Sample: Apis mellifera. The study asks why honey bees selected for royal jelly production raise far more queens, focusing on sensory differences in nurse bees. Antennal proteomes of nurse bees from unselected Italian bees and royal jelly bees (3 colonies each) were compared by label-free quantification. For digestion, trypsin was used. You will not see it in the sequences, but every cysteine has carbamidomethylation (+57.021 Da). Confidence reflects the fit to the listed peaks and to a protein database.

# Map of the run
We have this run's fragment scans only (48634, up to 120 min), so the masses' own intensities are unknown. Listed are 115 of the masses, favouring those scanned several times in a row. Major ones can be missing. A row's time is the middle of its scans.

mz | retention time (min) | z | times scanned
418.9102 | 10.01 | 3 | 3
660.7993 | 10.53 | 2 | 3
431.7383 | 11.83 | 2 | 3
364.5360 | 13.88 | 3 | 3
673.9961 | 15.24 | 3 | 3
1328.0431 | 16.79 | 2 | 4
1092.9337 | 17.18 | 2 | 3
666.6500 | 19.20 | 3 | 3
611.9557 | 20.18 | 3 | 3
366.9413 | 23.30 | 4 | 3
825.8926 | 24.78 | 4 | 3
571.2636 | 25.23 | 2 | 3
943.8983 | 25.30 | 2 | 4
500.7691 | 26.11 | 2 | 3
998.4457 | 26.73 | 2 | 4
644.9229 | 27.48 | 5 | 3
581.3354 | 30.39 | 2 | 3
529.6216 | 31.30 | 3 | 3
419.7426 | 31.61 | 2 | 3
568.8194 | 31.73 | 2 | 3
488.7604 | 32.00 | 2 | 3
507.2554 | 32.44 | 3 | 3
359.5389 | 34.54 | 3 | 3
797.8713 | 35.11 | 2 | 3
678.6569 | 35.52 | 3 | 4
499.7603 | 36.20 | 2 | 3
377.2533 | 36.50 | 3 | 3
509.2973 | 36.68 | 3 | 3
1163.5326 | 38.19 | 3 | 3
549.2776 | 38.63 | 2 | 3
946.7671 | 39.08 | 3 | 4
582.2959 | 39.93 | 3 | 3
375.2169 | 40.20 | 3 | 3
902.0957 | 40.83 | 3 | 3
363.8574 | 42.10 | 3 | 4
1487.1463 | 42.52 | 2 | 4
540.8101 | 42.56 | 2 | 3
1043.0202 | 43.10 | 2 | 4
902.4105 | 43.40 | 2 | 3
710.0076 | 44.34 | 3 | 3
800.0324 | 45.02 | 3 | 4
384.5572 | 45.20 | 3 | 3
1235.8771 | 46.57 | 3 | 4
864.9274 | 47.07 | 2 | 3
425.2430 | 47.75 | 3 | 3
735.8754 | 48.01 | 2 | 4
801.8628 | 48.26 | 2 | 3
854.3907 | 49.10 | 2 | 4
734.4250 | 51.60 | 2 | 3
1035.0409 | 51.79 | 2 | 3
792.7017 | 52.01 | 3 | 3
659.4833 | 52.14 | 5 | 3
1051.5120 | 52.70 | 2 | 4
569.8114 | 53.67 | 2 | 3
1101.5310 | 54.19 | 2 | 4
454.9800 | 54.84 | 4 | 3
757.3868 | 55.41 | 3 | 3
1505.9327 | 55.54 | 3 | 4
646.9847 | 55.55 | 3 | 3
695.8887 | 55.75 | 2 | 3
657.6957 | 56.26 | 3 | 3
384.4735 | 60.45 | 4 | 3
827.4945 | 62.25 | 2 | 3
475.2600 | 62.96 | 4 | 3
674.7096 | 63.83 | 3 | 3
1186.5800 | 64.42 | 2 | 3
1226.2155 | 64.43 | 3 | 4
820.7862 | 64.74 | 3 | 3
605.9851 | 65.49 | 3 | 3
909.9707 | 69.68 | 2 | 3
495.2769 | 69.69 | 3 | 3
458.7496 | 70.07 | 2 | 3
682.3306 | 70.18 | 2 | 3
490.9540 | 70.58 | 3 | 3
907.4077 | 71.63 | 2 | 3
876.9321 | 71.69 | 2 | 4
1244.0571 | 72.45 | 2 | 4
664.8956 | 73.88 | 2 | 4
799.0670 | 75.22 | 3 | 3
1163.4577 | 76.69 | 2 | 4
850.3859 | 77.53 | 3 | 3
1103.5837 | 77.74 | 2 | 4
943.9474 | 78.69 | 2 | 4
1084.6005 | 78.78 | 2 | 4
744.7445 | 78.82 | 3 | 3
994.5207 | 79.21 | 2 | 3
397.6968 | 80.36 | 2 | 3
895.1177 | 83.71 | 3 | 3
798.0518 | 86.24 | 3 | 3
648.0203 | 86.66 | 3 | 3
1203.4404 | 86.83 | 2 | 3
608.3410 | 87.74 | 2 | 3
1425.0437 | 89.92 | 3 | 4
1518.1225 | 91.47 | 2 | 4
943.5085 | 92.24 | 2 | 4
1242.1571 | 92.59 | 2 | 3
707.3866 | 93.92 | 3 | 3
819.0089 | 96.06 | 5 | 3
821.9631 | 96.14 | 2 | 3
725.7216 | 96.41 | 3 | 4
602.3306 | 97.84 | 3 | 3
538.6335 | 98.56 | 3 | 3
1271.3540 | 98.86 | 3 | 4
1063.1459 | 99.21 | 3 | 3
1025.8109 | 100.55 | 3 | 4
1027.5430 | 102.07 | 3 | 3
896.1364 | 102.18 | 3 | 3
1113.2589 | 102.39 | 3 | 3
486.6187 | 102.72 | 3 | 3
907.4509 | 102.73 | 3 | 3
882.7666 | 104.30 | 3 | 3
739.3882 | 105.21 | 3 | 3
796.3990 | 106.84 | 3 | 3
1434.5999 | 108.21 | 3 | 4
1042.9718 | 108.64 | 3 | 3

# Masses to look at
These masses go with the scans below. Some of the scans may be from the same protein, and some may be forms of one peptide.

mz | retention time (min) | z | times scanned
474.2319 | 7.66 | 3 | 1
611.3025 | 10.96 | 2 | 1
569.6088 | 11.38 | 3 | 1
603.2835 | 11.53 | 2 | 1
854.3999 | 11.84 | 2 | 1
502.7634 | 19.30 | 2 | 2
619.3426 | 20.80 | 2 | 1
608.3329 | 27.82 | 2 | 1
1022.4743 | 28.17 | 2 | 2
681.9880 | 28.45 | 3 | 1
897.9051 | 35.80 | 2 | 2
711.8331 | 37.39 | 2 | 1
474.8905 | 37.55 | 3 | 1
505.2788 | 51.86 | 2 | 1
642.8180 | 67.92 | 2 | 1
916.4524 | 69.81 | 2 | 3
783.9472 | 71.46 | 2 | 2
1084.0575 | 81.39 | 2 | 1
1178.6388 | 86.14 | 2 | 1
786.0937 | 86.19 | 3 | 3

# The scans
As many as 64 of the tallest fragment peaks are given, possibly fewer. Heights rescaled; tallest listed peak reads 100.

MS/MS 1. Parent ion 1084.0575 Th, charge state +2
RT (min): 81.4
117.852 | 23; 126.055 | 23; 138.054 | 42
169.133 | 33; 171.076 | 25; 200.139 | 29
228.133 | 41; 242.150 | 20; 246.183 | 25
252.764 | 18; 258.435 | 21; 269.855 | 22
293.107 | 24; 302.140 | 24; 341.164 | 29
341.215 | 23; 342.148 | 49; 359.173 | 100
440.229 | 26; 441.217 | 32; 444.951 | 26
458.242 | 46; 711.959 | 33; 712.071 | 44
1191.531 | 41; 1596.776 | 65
Labelled peaks: y2 246.183, y14 1596.776, b2 228.133, b3 359.173, b4 458.242, b3-H2O 341.164, b3-NH3 342.148, b4-H2O 440.229, b4-NH3 441.217, a2 200.139, internal IQ 242.150, internal IQV 341.215
Interpretation: QVMVIPVSSQFDDYAIQVK
Certainty: 90%

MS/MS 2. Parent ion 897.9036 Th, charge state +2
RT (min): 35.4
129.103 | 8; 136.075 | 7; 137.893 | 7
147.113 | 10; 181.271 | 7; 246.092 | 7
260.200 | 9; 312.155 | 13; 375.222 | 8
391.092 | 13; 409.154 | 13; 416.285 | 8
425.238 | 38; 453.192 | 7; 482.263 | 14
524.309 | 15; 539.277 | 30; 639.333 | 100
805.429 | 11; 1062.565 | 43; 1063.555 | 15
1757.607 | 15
Labelled peaks: y1 147.113, y2 260.200, y7 805.429, y10 1062.565, b3 391.092, y1-H2O 129.103
Interpretation: CDDENVSAVTSEEVLK
Certainty: 90%

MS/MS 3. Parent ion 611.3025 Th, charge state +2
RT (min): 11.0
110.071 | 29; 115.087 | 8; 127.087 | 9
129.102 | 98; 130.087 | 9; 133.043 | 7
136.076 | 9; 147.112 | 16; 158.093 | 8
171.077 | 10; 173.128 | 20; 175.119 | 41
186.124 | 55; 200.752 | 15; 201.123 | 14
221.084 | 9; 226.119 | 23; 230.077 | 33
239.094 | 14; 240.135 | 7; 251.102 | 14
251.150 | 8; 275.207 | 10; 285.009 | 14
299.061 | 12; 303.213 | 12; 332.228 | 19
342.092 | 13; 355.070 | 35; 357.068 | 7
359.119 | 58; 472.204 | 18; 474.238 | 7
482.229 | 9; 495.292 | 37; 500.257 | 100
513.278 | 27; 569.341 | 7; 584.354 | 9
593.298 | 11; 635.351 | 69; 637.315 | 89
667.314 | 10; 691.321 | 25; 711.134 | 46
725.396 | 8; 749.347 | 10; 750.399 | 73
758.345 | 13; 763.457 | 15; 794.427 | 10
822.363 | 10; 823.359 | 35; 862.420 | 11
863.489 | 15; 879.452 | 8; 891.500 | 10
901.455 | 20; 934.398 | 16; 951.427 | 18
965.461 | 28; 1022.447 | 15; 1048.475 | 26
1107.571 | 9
Labelled peaks: y1 175.119, y4 500.257, y5 637.315, y6 750.399, y7 863.489, b2 230.077, b3 359.119, b4 472.204, y1-NH3 158.093, b3-NH3 342.092, imm. H 110.071
Interpretation: DNEIIHPNNR
Certainty: 99%

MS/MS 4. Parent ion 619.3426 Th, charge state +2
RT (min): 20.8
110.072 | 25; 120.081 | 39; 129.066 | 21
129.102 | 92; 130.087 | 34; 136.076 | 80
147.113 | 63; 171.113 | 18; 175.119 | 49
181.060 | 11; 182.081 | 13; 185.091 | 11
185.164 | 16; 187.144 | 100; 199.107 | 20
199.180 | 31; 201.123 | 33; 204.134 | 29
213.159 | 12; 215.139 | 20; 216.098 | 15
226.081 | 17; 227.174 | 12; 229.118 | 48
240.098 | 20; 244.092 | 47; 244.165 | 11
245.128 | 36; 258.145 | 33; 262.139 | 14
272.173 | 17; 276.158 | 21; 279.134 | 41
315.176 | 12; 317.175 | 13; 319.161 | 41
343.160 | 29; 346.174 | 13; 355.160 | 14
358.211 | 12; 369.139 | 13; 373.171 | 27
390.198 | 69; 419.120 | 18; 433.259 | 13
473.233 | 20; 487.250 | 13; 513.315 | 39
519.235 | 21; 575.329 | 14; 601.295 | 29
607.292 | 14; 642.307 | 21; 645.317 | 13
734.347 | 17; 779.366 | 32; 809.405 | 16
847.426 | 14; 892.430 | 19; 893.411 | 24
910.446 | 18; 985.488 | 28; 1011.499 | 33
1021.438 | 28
Labelled peaks: y1 147.113, y7 809.405, y8 910.446, y9 1011.499, b2 227.174, y1-H2O 129.102, y1-NH3 130.087, y6-NH3 645.317, y8-H2O 892.430, y8-NH3 893.411, a2 199.180, imm. F 120.081
Interpretation: ILTTFQTQASK
Certainty: 90%

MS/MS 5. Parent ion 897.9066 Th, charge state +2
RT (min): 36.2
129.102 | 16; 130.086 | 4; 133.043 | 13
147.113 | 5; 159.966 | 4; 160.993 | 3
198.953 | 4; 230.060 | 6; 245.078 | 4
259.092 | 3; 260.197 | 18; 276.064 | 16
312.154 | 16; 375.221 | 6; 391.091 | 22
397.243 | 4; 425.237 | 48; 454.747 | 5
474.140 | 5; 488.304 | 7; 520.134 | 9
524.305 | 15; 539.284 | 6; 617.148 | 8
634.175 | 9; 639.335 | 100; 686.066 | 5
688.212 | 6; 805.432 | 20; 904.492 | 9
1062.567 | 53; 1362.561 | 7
The same precursor as scan 2. The peaks in common include that scan's b3, y1, y2, y7 and y10.
Labelled peaks: y1 147.113, y2 260.197, y4 488.304, y7 805.432, y8 904.492, y10 1062.567, b2 276.064, b3 391.091, b4 520.134, b5 634.175, y1-H2O 129.102, y1-NH3 130.086, b5-NH3 617.148, a1 133.043, internal DE 245.078, internal EE 259.092
Interpretation: CDDENVSAVTSEEVLK
Certainty: 99%

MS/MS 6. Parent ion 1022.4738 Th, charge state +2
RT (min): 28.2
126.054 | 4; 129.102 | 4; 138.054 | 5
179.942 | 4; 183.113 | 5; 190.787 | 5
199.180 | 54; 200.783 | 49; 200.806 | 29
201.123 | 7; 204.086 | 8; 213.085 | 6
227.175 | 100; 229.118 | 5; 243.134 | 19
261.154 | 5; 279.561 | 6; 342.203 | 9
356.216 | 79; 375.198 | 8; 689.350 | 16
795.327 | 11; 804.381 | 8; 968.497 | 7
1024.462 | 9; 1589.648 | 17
Labelled peaks: y2 261.154, y3 375.198, y6 689.350, y7 804.381, y14 1589.648, y14²⁺ 795.327, b2 227.175, b3 356.216, y1-H2O 129.102, a2 199.180, internal EV-CO 201.123, internal PD 213.085, internal EV 229.118, internal LE 243.134
Interpretation: ILEVPDTDNNEDSNINNK
Certainty: 90%

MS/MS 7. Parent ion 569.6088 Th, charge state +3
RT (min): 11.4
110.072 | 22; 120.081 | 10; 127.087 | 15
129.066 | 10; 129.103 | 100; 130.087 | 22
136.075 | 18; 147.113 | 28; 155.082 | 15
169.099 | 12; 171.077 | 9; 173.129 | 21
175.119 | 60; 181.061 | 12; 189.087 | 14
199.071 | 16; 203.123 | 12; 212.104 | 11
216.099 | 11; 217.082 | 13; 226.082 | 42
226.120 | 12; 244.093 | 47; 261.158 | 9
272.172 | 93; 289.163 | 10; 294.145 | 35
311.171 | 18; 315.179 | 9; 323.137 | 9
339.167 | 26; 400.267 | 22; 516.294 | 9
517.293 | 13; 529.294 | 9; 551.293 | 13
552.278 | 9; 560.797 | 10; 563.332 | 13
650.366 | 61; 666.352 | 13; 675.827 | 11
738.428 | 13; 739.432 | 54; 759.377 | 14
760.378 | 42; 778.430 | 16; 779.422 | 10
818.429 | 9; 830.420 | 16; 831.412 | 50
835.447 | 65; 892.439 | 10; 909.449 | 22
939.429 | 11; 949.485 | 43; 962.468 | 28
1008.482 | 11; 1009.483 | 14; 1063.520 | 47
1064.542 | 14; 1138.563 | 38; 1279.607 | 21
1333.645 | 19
Labelled peaks: y1 175.119, y2 272.172, y3 400.267, y4 563.332, y5 650.366, y6 778.430, y7 835.447, y8 949.485, y9 1063.520, y11 1279.607, y12²⁺ 675.827, b2 244.093, y7-NH3 818.429, b2-H2O 226.082, b3-H2O 339.167, a2 216.099, internal SE-CO 189.087, internal SE-H2O 199.071, internal SE 217.082, imm. Y 136.075
Interpretation: ENLASENNGQSYKPR
Certainty: 99%
Probably co-isolated: SSMANENLGGR [z=2] - y3 289.163, y5 516.294, y7 759.377, y8 830.420

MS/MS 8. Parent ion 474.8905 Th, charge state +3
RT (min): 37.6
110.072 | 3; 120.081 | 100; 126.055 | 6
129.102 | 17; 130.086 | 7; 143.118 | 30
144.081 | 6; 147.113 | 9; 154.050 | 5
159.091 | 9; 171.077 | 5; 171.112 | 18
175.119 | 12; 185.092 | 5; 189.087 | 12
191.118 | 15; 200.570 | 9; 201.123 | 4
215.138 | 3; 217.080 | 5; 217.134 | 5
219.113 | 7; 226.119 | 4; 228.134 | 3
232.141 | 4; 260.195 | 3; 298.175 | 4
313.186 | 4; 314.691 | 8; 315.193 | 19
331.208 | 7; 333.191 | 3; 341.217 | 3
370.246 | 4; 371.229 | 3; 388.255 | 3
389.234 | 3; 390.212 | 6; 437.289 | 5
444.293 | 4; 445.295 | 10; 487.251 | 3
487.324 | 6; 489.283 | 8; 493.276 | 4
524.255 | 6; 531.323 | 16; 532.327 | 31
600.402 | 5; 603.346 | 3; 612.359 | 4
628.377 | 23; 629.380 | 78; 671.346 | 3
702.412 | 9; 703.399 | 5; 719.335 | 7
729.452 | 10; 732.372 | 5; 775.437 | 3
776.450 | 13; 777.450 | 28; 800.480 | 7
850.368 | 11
Labelled peaks: y1 147.113, y2 333.191, y3 390.212, y4 489.283, y6 719.335, y7 850.368, b2 217.080, y1-H2O 129.102, y1-NH3 130.086, a2 189.087, imm. W 159.091
Interpretation: SEIDKMDDVGWK
Certainty: 90%

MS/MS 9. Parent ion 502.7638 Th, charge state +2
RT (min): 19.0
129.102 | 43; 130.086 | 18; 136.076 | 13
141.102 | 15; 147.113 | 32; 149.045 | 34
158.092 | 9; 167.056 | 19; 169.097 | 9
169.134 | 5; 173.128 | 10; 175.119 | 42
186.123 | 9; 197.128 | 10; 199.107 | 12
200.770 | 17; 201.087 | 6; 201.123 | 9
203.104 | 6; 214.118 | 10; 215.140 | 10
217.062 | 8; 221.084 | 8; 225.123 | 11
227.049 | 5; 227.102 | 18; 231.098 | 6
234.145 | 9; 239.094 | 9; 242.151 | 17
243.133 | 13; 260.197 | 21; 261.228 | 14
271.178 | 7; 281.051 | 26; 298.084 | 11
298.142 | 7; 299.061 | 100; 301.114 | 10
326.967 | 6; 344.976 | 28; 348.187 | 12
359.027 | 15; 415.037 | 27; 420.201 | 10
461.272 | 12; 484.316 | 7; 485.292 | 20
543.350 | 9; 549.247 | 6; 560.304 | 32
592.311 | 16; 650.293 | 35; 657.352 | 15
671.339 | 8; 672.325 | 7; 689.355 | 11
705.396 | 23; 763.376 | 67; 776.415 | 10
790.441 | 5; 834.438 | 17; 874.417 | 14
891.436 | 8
Labelled peaks: y1 175.119, y3 420.201, y4 549.247, y5 650.293, y6 763.376, y7 891.436, b2 242.151, y1-NH3 158.092, y7-NH3 874.417, b2-NH3 225.123
Interpretation: IQITEMNR
Certainty: 99%

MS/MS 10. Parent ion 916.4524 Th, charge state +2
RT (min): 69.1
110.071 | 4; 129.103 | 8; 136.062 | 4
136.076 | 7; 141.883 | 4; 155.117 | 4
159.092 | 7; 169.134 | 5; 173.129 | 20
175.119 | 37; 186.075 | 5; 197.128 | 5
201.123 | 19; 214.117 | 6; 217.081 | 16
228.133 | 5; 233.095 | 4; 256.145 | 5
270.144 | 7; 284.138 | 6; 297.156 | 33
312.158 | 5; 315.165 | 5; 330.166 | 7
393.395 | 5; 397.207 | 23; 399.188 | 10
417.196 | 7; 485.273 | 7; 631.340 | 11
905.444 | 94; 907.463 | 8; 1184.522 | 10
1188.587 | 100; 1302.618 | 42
Labelled peaks: y1 175.119, y7 905.444, y9 1188.587, y10 1302.618, b2 201.123, b4 417.196, b3-H2O 270.144, b4-H2O 399.188, a2 173.129, internal SE 217.081, internal LN 228.133, internal PW-CO 256.145, internal PW 284.138, internal ISE 330.166, imm. Y 136.076, imm. W 159.092
Interpretation: SISELNPWPNYIQDR
Certainty: 90%

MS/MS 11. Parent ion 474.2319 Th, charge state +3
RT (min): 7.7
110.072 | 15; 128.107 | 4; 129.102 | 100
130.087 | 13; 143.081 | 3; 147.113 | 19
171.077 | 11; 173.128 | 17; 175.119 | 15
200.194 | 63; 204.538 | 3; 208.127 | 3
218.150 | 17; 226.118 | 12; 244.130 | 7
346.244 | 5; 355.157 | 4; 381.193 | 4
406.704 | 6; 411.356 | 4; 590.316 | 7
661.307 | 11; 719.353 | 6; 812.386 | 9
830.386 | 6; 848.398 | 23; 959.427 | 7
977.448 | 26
Labelled peaks: y1 147.113, y2 218.150, y3 346.244, y5 590.316, y6 719.353, y7 848.398, y8 977.448, y11²⁺ 661.307, y1-H2O 129.102, y1-NH3 130.087, y7-H2O 830.386, y8-H2O 959.427, a2 173.128
Interpretation: VTDKEEEEDKAK
Certainty: 99%

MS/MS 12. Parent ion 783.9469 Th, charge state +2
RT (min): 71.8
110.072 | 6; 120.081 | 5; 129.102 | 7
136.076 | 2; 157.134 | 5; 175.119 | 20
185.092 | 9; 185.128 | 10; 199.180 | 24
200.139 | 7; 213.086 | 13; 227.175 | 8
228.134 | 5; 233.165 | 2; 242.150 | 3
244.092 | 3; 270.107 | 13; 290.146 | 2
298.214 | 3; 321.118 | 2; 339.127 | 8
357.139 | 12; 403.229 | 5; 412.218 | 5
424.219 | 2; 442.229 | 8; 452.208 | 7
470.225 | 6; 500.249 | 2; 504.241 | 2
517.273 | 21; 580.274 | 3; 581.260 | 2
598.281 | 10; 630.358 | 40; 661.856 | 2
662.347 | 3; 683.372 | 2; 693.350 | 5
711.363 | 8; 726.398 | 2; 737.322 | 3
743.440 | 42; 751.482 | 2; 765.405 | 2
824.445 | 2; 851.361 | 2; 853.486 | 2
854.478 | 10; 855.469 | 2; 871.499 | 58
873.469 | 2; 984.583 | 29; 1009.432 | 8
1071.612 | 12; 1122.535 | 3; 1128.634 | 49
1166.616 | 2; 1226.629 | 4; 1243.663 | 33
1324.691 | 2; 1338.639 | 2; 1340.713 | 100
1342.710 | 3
Labelled peaks: y1 175.119, y2 290.146, y3 403.229, y4 517.273, y5 630.358, y6 743.440, y7 871.499, y8 984.583, y9 1071.612, y10 1128.634, y11 1243.663, y12 1340.713, b2 227.175, b8 824.445, y4-NH3 500.249, y7-H2O 853.486, y7-NH3 854.478, y11-NH3 1226.629, y12-H2O²⁺ 661.856, y12-NH3²⁺ 662.347, a2 199.180, internal PD-CO 185.092, internal IN-CO 200.139, internal PD 213.086, internal IN 228.134, internal LQ 242.150, internal PDG 270.107, internal PDGS 357.139, internal PDGSL 470.225, internal PDGSLQ 598.281
Interpretation: ILPDGSLQIINLDR
Certainty: 99%

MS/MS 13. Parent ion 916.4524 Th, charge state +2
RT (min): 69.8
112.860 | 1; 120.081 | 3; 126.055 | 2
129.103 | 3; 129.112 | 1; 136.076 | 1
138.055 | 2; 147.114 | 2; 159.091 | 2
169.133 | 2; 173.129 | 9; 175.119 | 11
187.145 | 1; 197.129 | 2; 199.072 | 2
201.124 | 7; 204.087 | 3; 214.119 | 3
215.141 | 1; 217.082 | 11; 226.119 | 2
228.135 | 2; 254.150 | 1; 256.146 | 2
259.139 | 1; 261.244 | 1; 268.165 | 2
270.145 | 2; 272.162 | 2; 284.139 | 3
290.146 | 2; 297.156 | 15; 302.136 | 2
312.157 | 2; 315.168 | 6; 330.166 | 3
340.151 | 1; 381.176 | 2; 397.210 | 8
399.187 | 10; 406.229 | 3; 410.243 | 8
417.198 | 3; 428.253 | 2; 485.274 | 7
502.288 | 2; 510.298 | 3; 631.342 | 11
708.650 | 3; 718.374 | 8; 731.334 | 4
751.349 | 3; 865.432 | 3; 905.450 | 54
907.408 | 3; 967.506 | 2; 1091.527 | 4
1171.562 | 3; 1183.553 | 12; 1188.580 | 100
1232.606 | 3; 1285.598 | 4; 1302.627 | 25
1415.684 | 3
The same precursor as scan 10. Shared peaks include scan 10's b2, b4, y1, y7, y9 and y10.
Labelled peaks: y1 175.119, y2 290.146, y7 905.450, y8 1091.527, y9 1188.580, y10 1302.627, b2 201.124, b4 417.198, y9-NH3 1171.562, y10-NH3 1285.598, b3-H2O 270.145, b4-H2O 399.187, a2 173.129, internal SE-H2O 199.072, internal SE 217.082, internal LN 228.135, internal PW-CO 256.146, internal PW 284.139, internal ISE-H2O 312.157, internal ISE 330.166, internal PNYIQD 731.334, imm. R 129.112, imm. Y 136.076, imm. W 159.091
Interpretation: SISELNPWPNYIQDR
Certainty: 99%

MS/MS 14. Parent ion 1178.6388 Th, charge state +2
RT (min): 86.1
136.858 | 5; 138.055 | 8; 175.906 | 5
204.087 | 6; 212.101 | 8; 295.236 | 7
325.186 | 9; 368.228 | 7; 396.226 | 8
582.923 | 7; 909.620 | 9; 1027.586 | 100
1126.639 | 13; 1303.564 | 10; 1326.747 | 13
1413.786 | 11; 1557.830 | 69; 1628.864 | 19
Labelled peaks: y10 1027.586, y11 1126.639, y13 1326.747, y14 1413.786, y16 1557.830, y17 1628.864, internal PGG 212.101
Interpretation: NFPGGLAAAGSSSLVPAQSITAALR
Certainty: 60%

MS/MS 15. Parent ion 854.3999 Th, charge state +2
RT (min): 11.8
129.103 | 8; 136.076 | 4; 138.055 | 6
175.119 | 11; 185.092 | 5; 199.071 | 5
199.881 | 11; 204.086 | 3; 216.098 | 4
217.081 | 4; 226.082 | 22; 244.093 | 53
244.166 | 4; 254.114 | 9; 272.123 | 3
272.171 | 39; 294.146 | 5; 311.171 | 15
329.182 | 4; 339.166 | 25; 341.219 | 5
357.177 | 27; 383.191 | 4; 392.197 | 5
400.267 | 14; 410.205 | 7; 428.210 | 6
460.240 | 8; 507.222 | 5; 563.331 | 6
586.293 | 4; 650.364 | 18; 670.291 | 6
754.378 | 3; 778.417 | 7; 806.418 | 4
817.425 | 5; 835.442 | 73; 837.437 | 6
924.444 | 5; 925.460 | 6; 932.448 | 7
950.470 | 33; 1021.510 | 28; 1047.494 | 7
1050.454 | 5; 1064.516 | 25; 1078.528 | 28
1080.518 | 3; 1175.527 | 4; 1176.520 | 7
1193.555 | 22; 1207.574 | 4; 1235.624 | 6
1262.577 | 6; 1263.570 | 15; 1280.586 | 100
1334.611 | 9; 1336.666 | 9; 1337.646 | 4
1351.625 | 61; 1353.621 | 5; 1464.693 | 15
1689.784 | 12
Relative to scan 7, this peptide measures about 0.98 Da heavier. Recurring here: that scan's b2, y1, y2, y3, y4, y5, y6 and y7. Moved by the same mass: scan 7's y8 to 950.470, y9 to 1064.516, y11 to 1280.586.
Labelled peaks: y1 175.119, y2 272.171, y3 400.267, y4 563.331, y5 650.364, y6 778.417, y7 835.442, y8 950.470, y9 1064.516, y10 1193.555, y11 1280.586, y12 1351.625, b2 244.093, b3 357.177, b4 428.210, y7-H2O 817.425, y9-NH3 1047.494, y10-NH3 1176.520, y11-H2O 1262.577, y11-NH3 1263.570, b2-H2O 226.082, b3-H2O 339.166, b4-H2O 410.205, a2 216.098, a3 329.182, internal SE-H2O 199.071, internal SE 217.081, imm. Y 136.076
Interpretation: ENLASENN(+0.98)GQSYKPR
Certainty: 99%

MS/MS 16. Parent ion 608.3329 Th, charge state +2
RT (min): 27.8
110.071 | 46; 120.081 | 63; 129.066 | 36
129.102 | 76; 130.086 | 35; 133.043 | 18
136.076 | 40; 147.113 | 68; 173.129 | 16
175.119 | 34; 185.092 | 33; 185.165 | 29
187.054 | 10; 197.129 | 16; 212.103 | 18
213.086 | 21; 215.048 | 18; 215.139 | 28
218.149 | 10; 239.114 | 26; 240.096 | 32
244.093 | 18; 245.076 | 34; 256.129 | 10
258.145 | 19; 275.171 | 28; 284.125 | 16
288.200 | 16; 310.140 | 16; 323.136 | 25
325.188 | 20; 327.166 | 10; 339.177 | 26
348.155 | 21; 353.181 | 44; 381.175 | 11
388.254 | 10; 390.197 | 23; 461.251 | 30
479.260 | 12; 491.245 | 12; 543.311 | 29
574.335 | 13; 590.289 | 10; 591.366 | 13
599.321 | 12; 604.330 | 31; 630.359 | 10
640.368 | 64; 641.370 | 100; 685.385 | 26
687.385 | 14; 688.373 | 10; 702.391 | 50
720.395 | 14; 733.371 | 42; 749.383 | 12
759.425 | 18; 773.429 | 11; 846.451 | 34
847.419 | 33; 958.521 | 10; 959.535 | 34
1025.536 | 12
Labelled peaks: y1 147.113, y3 390.197, y4 491.245, y5 604.330, y6 733.371, y7 846.451, y8 959.535, y1-H2O 129.102, y1-NH3 130.086, y2-H2O 258.145, b2-H2O 239.114, b2-NH3 240.096, b3-NH3 353.181, parent-H2O²⁺ 599.321
Interpretation: QQLLELTNEK
Certainty: 99%
Probably co-isolated: EIVHLQAGQCGNQIGAK [z=3] - y2 218.149, y3 275.171, y4 388.254, b4 479.260, y6 630.359

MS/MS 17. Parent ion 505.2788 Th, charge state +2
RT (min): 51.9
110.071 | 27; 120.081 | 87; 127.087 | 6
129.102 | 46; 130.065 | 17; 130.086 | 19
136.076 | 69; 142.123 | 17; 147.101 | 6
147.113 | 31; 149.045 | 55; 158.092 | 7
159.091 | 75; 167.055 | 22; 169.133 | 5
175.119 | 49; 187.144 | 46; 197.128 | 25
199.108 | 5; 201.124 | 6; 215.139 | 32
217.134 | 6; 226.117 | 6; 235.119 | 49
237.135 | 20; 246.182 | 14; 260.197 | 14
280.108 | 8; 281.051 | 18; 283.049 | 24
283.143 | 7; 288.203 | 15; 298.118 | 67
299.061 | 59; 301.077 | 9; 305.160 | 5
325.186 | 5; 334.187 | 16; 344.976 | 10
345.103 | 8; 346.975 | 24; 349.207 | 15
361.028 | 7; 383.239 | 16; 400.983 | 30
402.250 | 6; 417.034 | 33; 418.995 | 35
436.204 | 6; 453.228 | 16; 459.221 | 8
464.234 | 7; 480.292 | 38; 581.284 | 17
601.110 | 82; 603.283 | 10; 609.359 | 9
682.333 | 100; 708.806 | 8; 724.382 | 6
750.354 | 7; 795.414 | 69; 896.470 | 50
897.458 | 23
Labelled peaks: y1 175.119, y3 453.228, y4 581.284, y5 682.333, y6 795.414, y7 896.470, b2 215.139, y1-NH3 158.092, y2-NH3 305.160, y3-NH3 436.204, b2-H2O 197.128, a2 187.144, imm. F 120.081
Interpretation: ITITQMFR
Certainty: 99%

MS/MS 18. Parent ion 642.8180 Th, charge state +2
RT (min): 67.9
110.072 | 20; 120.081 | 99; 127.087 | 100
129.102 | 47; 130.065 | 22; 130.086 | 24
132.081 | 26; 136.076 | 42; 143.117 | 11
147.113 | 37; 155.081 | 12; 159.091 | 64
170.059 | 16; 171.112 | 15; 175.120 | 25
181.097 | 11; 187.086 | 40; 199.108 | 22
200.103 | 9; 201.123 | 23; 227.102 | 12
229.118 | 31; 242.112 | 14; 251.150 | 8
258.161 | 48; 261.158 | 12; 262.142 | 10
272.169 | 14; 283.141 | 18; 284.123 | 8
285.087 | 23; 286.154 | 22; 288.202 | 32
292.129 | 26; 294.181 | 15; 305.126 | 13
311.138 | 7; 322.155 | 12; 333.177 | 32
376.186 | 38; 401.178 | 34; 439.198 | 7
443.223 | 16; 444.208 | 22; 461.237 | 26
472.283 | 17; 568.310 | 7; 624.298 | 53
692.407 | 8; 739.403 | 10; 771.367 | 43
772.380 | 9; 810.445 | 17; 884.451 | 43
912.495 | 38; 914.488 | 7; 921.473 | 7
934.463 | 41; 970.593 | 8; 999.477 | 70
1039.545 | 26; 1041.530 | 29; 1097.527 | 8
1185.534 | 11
Labelled peaks: y1 147.113, y2 262.142, y3 333.177, y4 461.237, y5 624.298, y6 771.367, y7 884.451, y8 999.477, b2 286.154, b3 401.178, y1-H2O 129.102, y1-NH3 130.086, y4-H2O 443.223, y4-NH3 444.208, a2 258.161, internal QA 200.103, internal DL-CO 201.123, internal DL 229.118, internal LF 261.158, internal FY-CO 283.141, internal YQ 292.129, internal FY 311.138, internal DLF 376.186, internal FYQ 439.198, imm. F 120.081, imm. Y 136.076, imm. W 159.091
Interpretation: VWDLFYQADK
Certainty: 99%

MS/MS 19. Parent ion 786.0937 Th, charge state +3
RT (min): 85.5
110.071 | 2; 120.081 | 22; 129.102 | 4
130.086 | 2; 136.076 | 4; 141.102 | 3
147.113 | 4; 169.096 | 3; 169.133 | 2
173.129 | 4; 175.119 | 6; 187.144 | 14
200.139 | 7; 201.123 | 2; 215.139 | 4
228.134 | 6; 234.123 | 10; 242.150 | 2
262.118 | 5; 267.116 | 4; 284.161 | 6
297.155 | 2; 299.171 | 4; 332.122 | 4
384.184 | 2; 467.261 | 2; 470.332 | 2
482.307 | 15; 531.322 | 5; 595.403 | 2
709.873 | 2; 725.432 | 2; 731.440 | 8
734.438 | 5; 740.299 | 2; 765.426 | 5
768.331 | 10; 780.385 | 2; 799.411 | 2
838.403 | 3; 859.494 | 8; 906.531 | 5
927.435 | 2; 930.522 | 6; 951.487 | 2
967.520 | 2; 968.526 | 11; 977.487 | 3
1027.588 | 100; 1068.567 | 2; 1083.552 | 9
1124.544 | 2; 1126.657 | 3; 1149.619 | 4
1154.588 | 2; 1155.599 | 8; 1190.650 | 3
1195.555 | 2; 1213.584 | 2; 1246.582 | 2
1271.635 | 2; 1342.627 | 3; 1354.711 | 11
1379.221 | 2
Labelled peaks: y1 175.119, y5 531.322, y7 731.440, y8 859.494, y10 1027.588, y11 1126.657, b2 262.118, b9 799.411, b14-NH3 1213.584, a2 234.123, internal PA-CO 141.102, internal PA 169.096, internal SL-CO 173.129, internal IT-CO 187.144, internal SL 201.123, internal IT 215.139, internal GGL 228.134, internal GLA 242.150, internal PAQ 297.155, internal GGLA 299.171, internal PGGLAA 467.261, imm. F 120.081
Interpretation: NFPGGLAAAGSSSLVPAQSITAALR
Certainty: 90%

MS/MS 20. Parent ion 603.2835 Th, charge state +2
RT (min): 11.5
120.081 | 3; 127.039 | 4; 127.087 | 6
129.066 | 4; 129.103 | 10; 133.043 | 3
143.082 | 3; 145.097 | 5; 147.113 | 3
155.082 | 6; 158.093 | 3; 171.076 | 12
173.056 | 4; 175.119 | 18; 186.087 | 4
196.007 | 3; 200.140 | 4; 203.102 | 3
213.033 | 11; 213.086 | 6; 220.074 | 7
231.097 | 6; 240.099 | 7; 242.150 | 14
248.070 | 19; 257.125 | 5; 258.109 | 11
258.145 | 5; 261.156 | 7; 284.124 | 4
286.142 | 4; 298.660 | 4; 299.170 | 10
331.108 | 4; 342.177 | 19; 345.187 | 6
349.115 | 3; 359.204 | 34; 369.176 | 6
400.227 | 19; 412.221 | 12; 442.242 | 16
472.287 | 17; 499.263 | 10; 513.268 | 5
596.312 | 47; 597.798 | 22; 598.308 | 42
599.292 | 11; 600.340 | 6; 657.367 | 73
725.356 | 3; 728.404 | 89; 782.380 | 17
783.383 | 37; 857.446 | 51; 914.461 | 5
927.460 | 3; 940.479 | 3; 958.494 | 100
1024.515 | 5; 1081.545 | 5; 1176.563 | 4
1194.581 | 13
Labelled peaks: y1 175.119, y3 359.204, y4 472.287, y5 600.340, y6 657.367, y7 728.404, y8 857.446, y9 958.494, b2 248.070, b3 349.115, y1-NH3 158.093, y3-NH3 342.177, y9-H2O 940.479, b3-H2O 331.108, a2 220.074, internal AG 129.066, internal GQ 186.087, internal TE-CO 203.102, internal TE-H2O 213.086, internal TE 231.097, internal EAG-H2O 240.099, internal QL 242.150, internal AGQ 257.125, internal EAG 258.109, internal GQL 299.170, imm. C(cam) 133.043
Interpretation: SCTEAGQLPSR
Certainty: 99%

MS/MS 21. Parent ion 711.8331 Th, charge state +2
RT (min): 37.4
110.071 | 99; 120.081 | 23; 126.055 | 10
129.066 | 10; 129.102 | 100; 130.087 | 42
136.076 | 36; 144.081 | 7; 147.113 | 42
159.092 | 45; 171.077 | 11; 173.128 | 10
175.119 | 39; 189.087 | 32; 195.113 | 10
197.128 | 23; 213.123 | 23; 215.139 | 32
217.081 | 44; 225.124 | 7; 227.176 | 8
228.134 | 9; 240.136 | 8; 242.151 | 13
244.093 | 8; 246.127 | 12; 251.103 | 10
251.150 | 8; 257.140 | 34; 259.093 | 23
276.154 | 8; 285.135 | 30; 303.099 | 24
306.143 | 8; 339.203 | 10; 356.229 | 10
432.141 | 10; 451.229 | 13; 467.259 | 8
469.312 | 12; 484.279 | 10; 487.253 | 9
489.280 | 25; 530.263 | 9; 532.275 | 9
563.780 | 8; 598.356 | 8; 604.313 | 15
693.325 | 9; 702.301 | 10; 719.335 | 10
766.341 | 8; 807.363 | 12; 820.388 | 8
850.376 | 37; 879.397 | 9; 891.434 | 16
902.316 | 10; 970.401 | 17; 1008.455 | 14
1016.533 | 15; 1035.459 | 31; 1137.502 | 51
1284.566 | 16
Same neutral mass as scan 8, at another charge and at about the same time. The peaks in common include that scan's b2, y1, y4, y6 and y7.
Labelled peaks: y1 147.113, y4 489.280, y5 604.313, y6 719.335, y7 850.376, b2 217.081, y1-H2O 129.102, y1-NH3 130.087, y6-NH3 702.301, a2 189.087, imm. W 159.092
Interpretation: SEIDKMDDVGWK
Certainty: 99%

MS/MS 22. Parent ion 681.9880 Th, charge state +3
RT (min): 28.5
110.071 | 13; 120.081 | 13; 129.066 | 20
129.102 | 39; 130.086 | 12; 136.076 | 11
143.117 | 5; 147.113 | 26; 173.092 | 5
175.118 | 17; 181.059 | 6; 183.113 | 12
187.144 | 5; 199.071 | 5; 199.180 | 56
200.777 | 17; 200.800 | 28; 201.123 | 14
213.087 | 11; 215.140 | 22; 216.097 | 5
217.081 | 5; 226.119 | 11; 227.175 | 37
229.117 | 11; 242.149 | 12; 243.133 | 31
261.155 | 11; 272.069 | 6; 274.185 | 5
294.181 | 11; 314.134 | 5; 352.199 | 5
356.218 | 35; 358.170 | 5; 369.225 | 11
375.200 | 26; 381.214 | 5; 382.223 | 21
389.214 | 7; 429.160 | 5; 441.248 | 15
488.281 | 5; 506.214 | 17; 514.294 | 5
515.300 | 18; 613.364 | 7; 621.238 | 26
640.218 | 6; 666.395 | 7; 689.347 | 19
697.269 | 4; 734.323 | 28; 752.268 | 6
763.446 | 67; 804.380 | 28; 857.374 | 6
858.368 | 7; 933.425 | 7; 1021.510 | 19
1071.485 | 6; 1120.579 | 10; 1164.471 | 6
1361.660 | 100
The same neutral mass as scan 6, in a different charge state and at about the same time. Shared peaks include that scan's b2, b3, y2, y3, y6 and y7.
Labelled peaks: y1 147.113, y2 261.155, y3 375.200, y4 488.281, y6 689.347, y7 804.380, y8 933.425, b2 227.175, b3 356.218, y1-H2O 129.102, y1-NH3 130.086, y3-NH3 358.170, a2 199.180, internal PDT 314.134, internal PDTD 429.160
Interpretation: ILEVPDTDNNEDSNINNK
Certainty: 99%

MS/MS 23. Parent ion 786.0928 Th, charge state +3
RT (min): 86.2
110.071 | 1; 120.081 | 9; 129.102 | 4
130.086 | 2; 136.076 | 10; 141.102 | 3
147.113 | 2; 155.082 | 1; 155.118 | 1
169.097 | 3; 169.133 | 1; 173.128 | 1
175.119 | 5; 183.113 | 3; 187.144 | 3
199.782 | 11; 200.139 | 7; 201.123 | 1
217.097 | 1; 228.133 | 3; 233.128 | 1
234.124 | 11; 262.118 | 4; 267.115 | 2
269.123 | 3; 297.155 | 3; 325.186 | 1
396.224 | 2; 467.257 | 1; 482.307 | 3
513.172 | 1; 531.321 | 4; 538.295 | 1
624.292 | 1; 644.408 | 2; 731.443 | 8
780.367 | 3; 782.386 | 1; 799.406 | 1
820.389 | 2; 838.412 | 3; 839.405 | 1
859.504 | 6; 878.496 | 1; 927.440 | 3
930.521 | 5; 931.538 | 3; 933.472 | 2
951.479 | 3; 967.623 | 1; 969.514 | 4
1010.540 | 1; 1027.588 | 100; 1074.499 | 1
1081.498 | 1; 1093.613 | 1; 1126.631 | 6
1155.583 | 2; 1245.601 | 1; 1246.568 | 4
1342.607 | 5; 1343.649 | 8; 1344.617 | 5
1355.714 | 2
The same precursor as scan 19. Shared peaks include that scan's b2, b9, y1, y5, y7, y8 and y10.
Labelled peaks: y1 175.119, y5 531.321, y6 644.408, y7 731.443, y8 859.504, y9 930.521, y10 1027.588, b2 262.118, b9 799.406, b9-NH3 782.386, b10-H2O 838.412, b10-NH3 839.405, a2 234.124, internal PA-CO 141.102, internal PG 155.082, internal PA 169.097, internal SL-CO 173.128, internal SL-H2O 183.113, internal SL 201.123, internal GGL 228.133, internal PAQ 297.155, internal PGGL 325.186, internal VPAQ 396.224, internal PGGLAA 467.257, imm. F 120.081
Interpretation: NFPGGLAAAGSSSLVPAQSITAALR
Certainty: 90%

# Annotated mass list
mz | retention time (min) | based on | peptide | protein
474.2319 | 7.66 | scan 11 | VTDKEEEEDKAK | Eukaryotic translation initiation factor 3 subunit C (A0A7M7GT58)
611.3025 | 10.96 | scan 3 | DNEIIHPNNR | Papilin isoform X2 (A0A7M7GU10)
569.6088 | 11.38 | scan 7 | ENLASENNGQSYKPR | Ubiquitin carboxyl-terminal hydrolase (A0A7M7R5K6)
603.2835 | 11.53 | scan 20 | SCTEAGQLPSR | Papilin isoform X2 (A0A7M7GU10)
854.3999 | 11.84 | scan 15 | ENLASENN(+0.98)GQSYKPR | Ubiquitin carboxyl-terminal hydrolase (A0A7M7R5K6)
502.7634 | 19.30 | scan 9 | IQITEMNR | Papilin isoform X2 (A0A7M7GU10)
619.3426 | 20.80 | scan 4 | ILTTFQTQASK | Vigilin (A0A7M7GQV2)
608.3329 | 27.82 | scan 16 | QQLLELTNEK | Vigilin (A0A7M7GQV2)
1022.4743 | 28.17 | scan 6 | ILEVPDTDNNEDSNINNK | Ubiquitin carboxyl-terminal hydrolase (A0A7M7R5K6)
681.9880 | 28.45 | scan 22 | ILEVPDTDNNEDSNINNK | Ubiquitin carboxyl-terminal hydrolase (A0A7M7R5K6)
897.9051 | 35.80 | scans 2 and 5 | CDDENVSAVTSEEVLK | Ubiquitin carboxyl-terminal hydrolase (A0A7M7R5K6)
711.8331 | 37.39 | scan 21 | SEIDKMDDVGWK | RNA helicase (A0A7M7MW80)
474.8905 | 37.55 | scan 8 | SEIDKMDDVGWK | RNA helicase (A0A7M7MW80)
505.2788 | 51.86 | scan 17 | ITITQMFR | Vigilin (A0A7M7GQV2)
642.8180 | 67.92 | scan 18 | VWDLFYQADK | Eukaryotic translation initiation factor 3 subunit C (A0A7M7GT58)
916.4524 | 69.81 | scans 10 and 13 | SISELNPWPNYIQDR | threonine--tRNA ligase (A0A7M7MM36)
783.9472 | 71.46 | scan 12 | ILPDGSLQIINLDR | Papilin isoform X2 (A0A7M7GU10)
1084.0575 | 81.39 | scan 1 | QVMVIPVSSQFDDYAIQVK | threonine--tRNA ligase (A0A7M7MM36)
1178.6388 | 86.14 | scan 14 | NFPGGLAAAGSSSLVPAQSITAALR (uncertain) | Ubiquitin carboxyl-terminal hydrolase (A0A7M7R5K6), if the peptide is right
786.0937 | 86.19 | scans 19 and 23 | NFPGGLAAAGSSSLVPAQSITAALR | Ubiquitin carboxyl-terminal hydrolase (A0A7M7R5K6)

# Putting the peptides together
- Scans 1, 10 and 13: 2 peptides of threonine--tRNA ligase (412200, A0A7M7MM36). These scans cover residues 42-56 and 615-633 of its 718 residues.
- Scans 2, 5, 6, 7, 15, 19, 22 and 23: 4 peptides of Ubiquitin carboxyl-terminal hydrolase (411572, A0A7M7R5K6). These scans cover residues 136-160, 221-235, 447-462 and 481-498 of its 498 residues. Scan 14 may belong here too.
- Scans 3, 9, 12 and 20: 4 peptides of Papilin isoform X2 (LOC413021, A0A7M7GU10). These scans cover residues 2508-2521, 2759-2776 and 2848-2858 of its 2877 residues.
- Scans 4, 16 and 17: 3 peptides of Vigilin (412111, A0A7M7GQV2). These scans cover residues 50-57, 119-129 and 689-698 of its 1233 residues.
- Scans 11 and 18: 2 peptides of Eukaryotic translation initiation factor 3 subunit C (551184, A0A7M7GT58). These scans cover residues 247-258 and 735-744 of its 892 residues.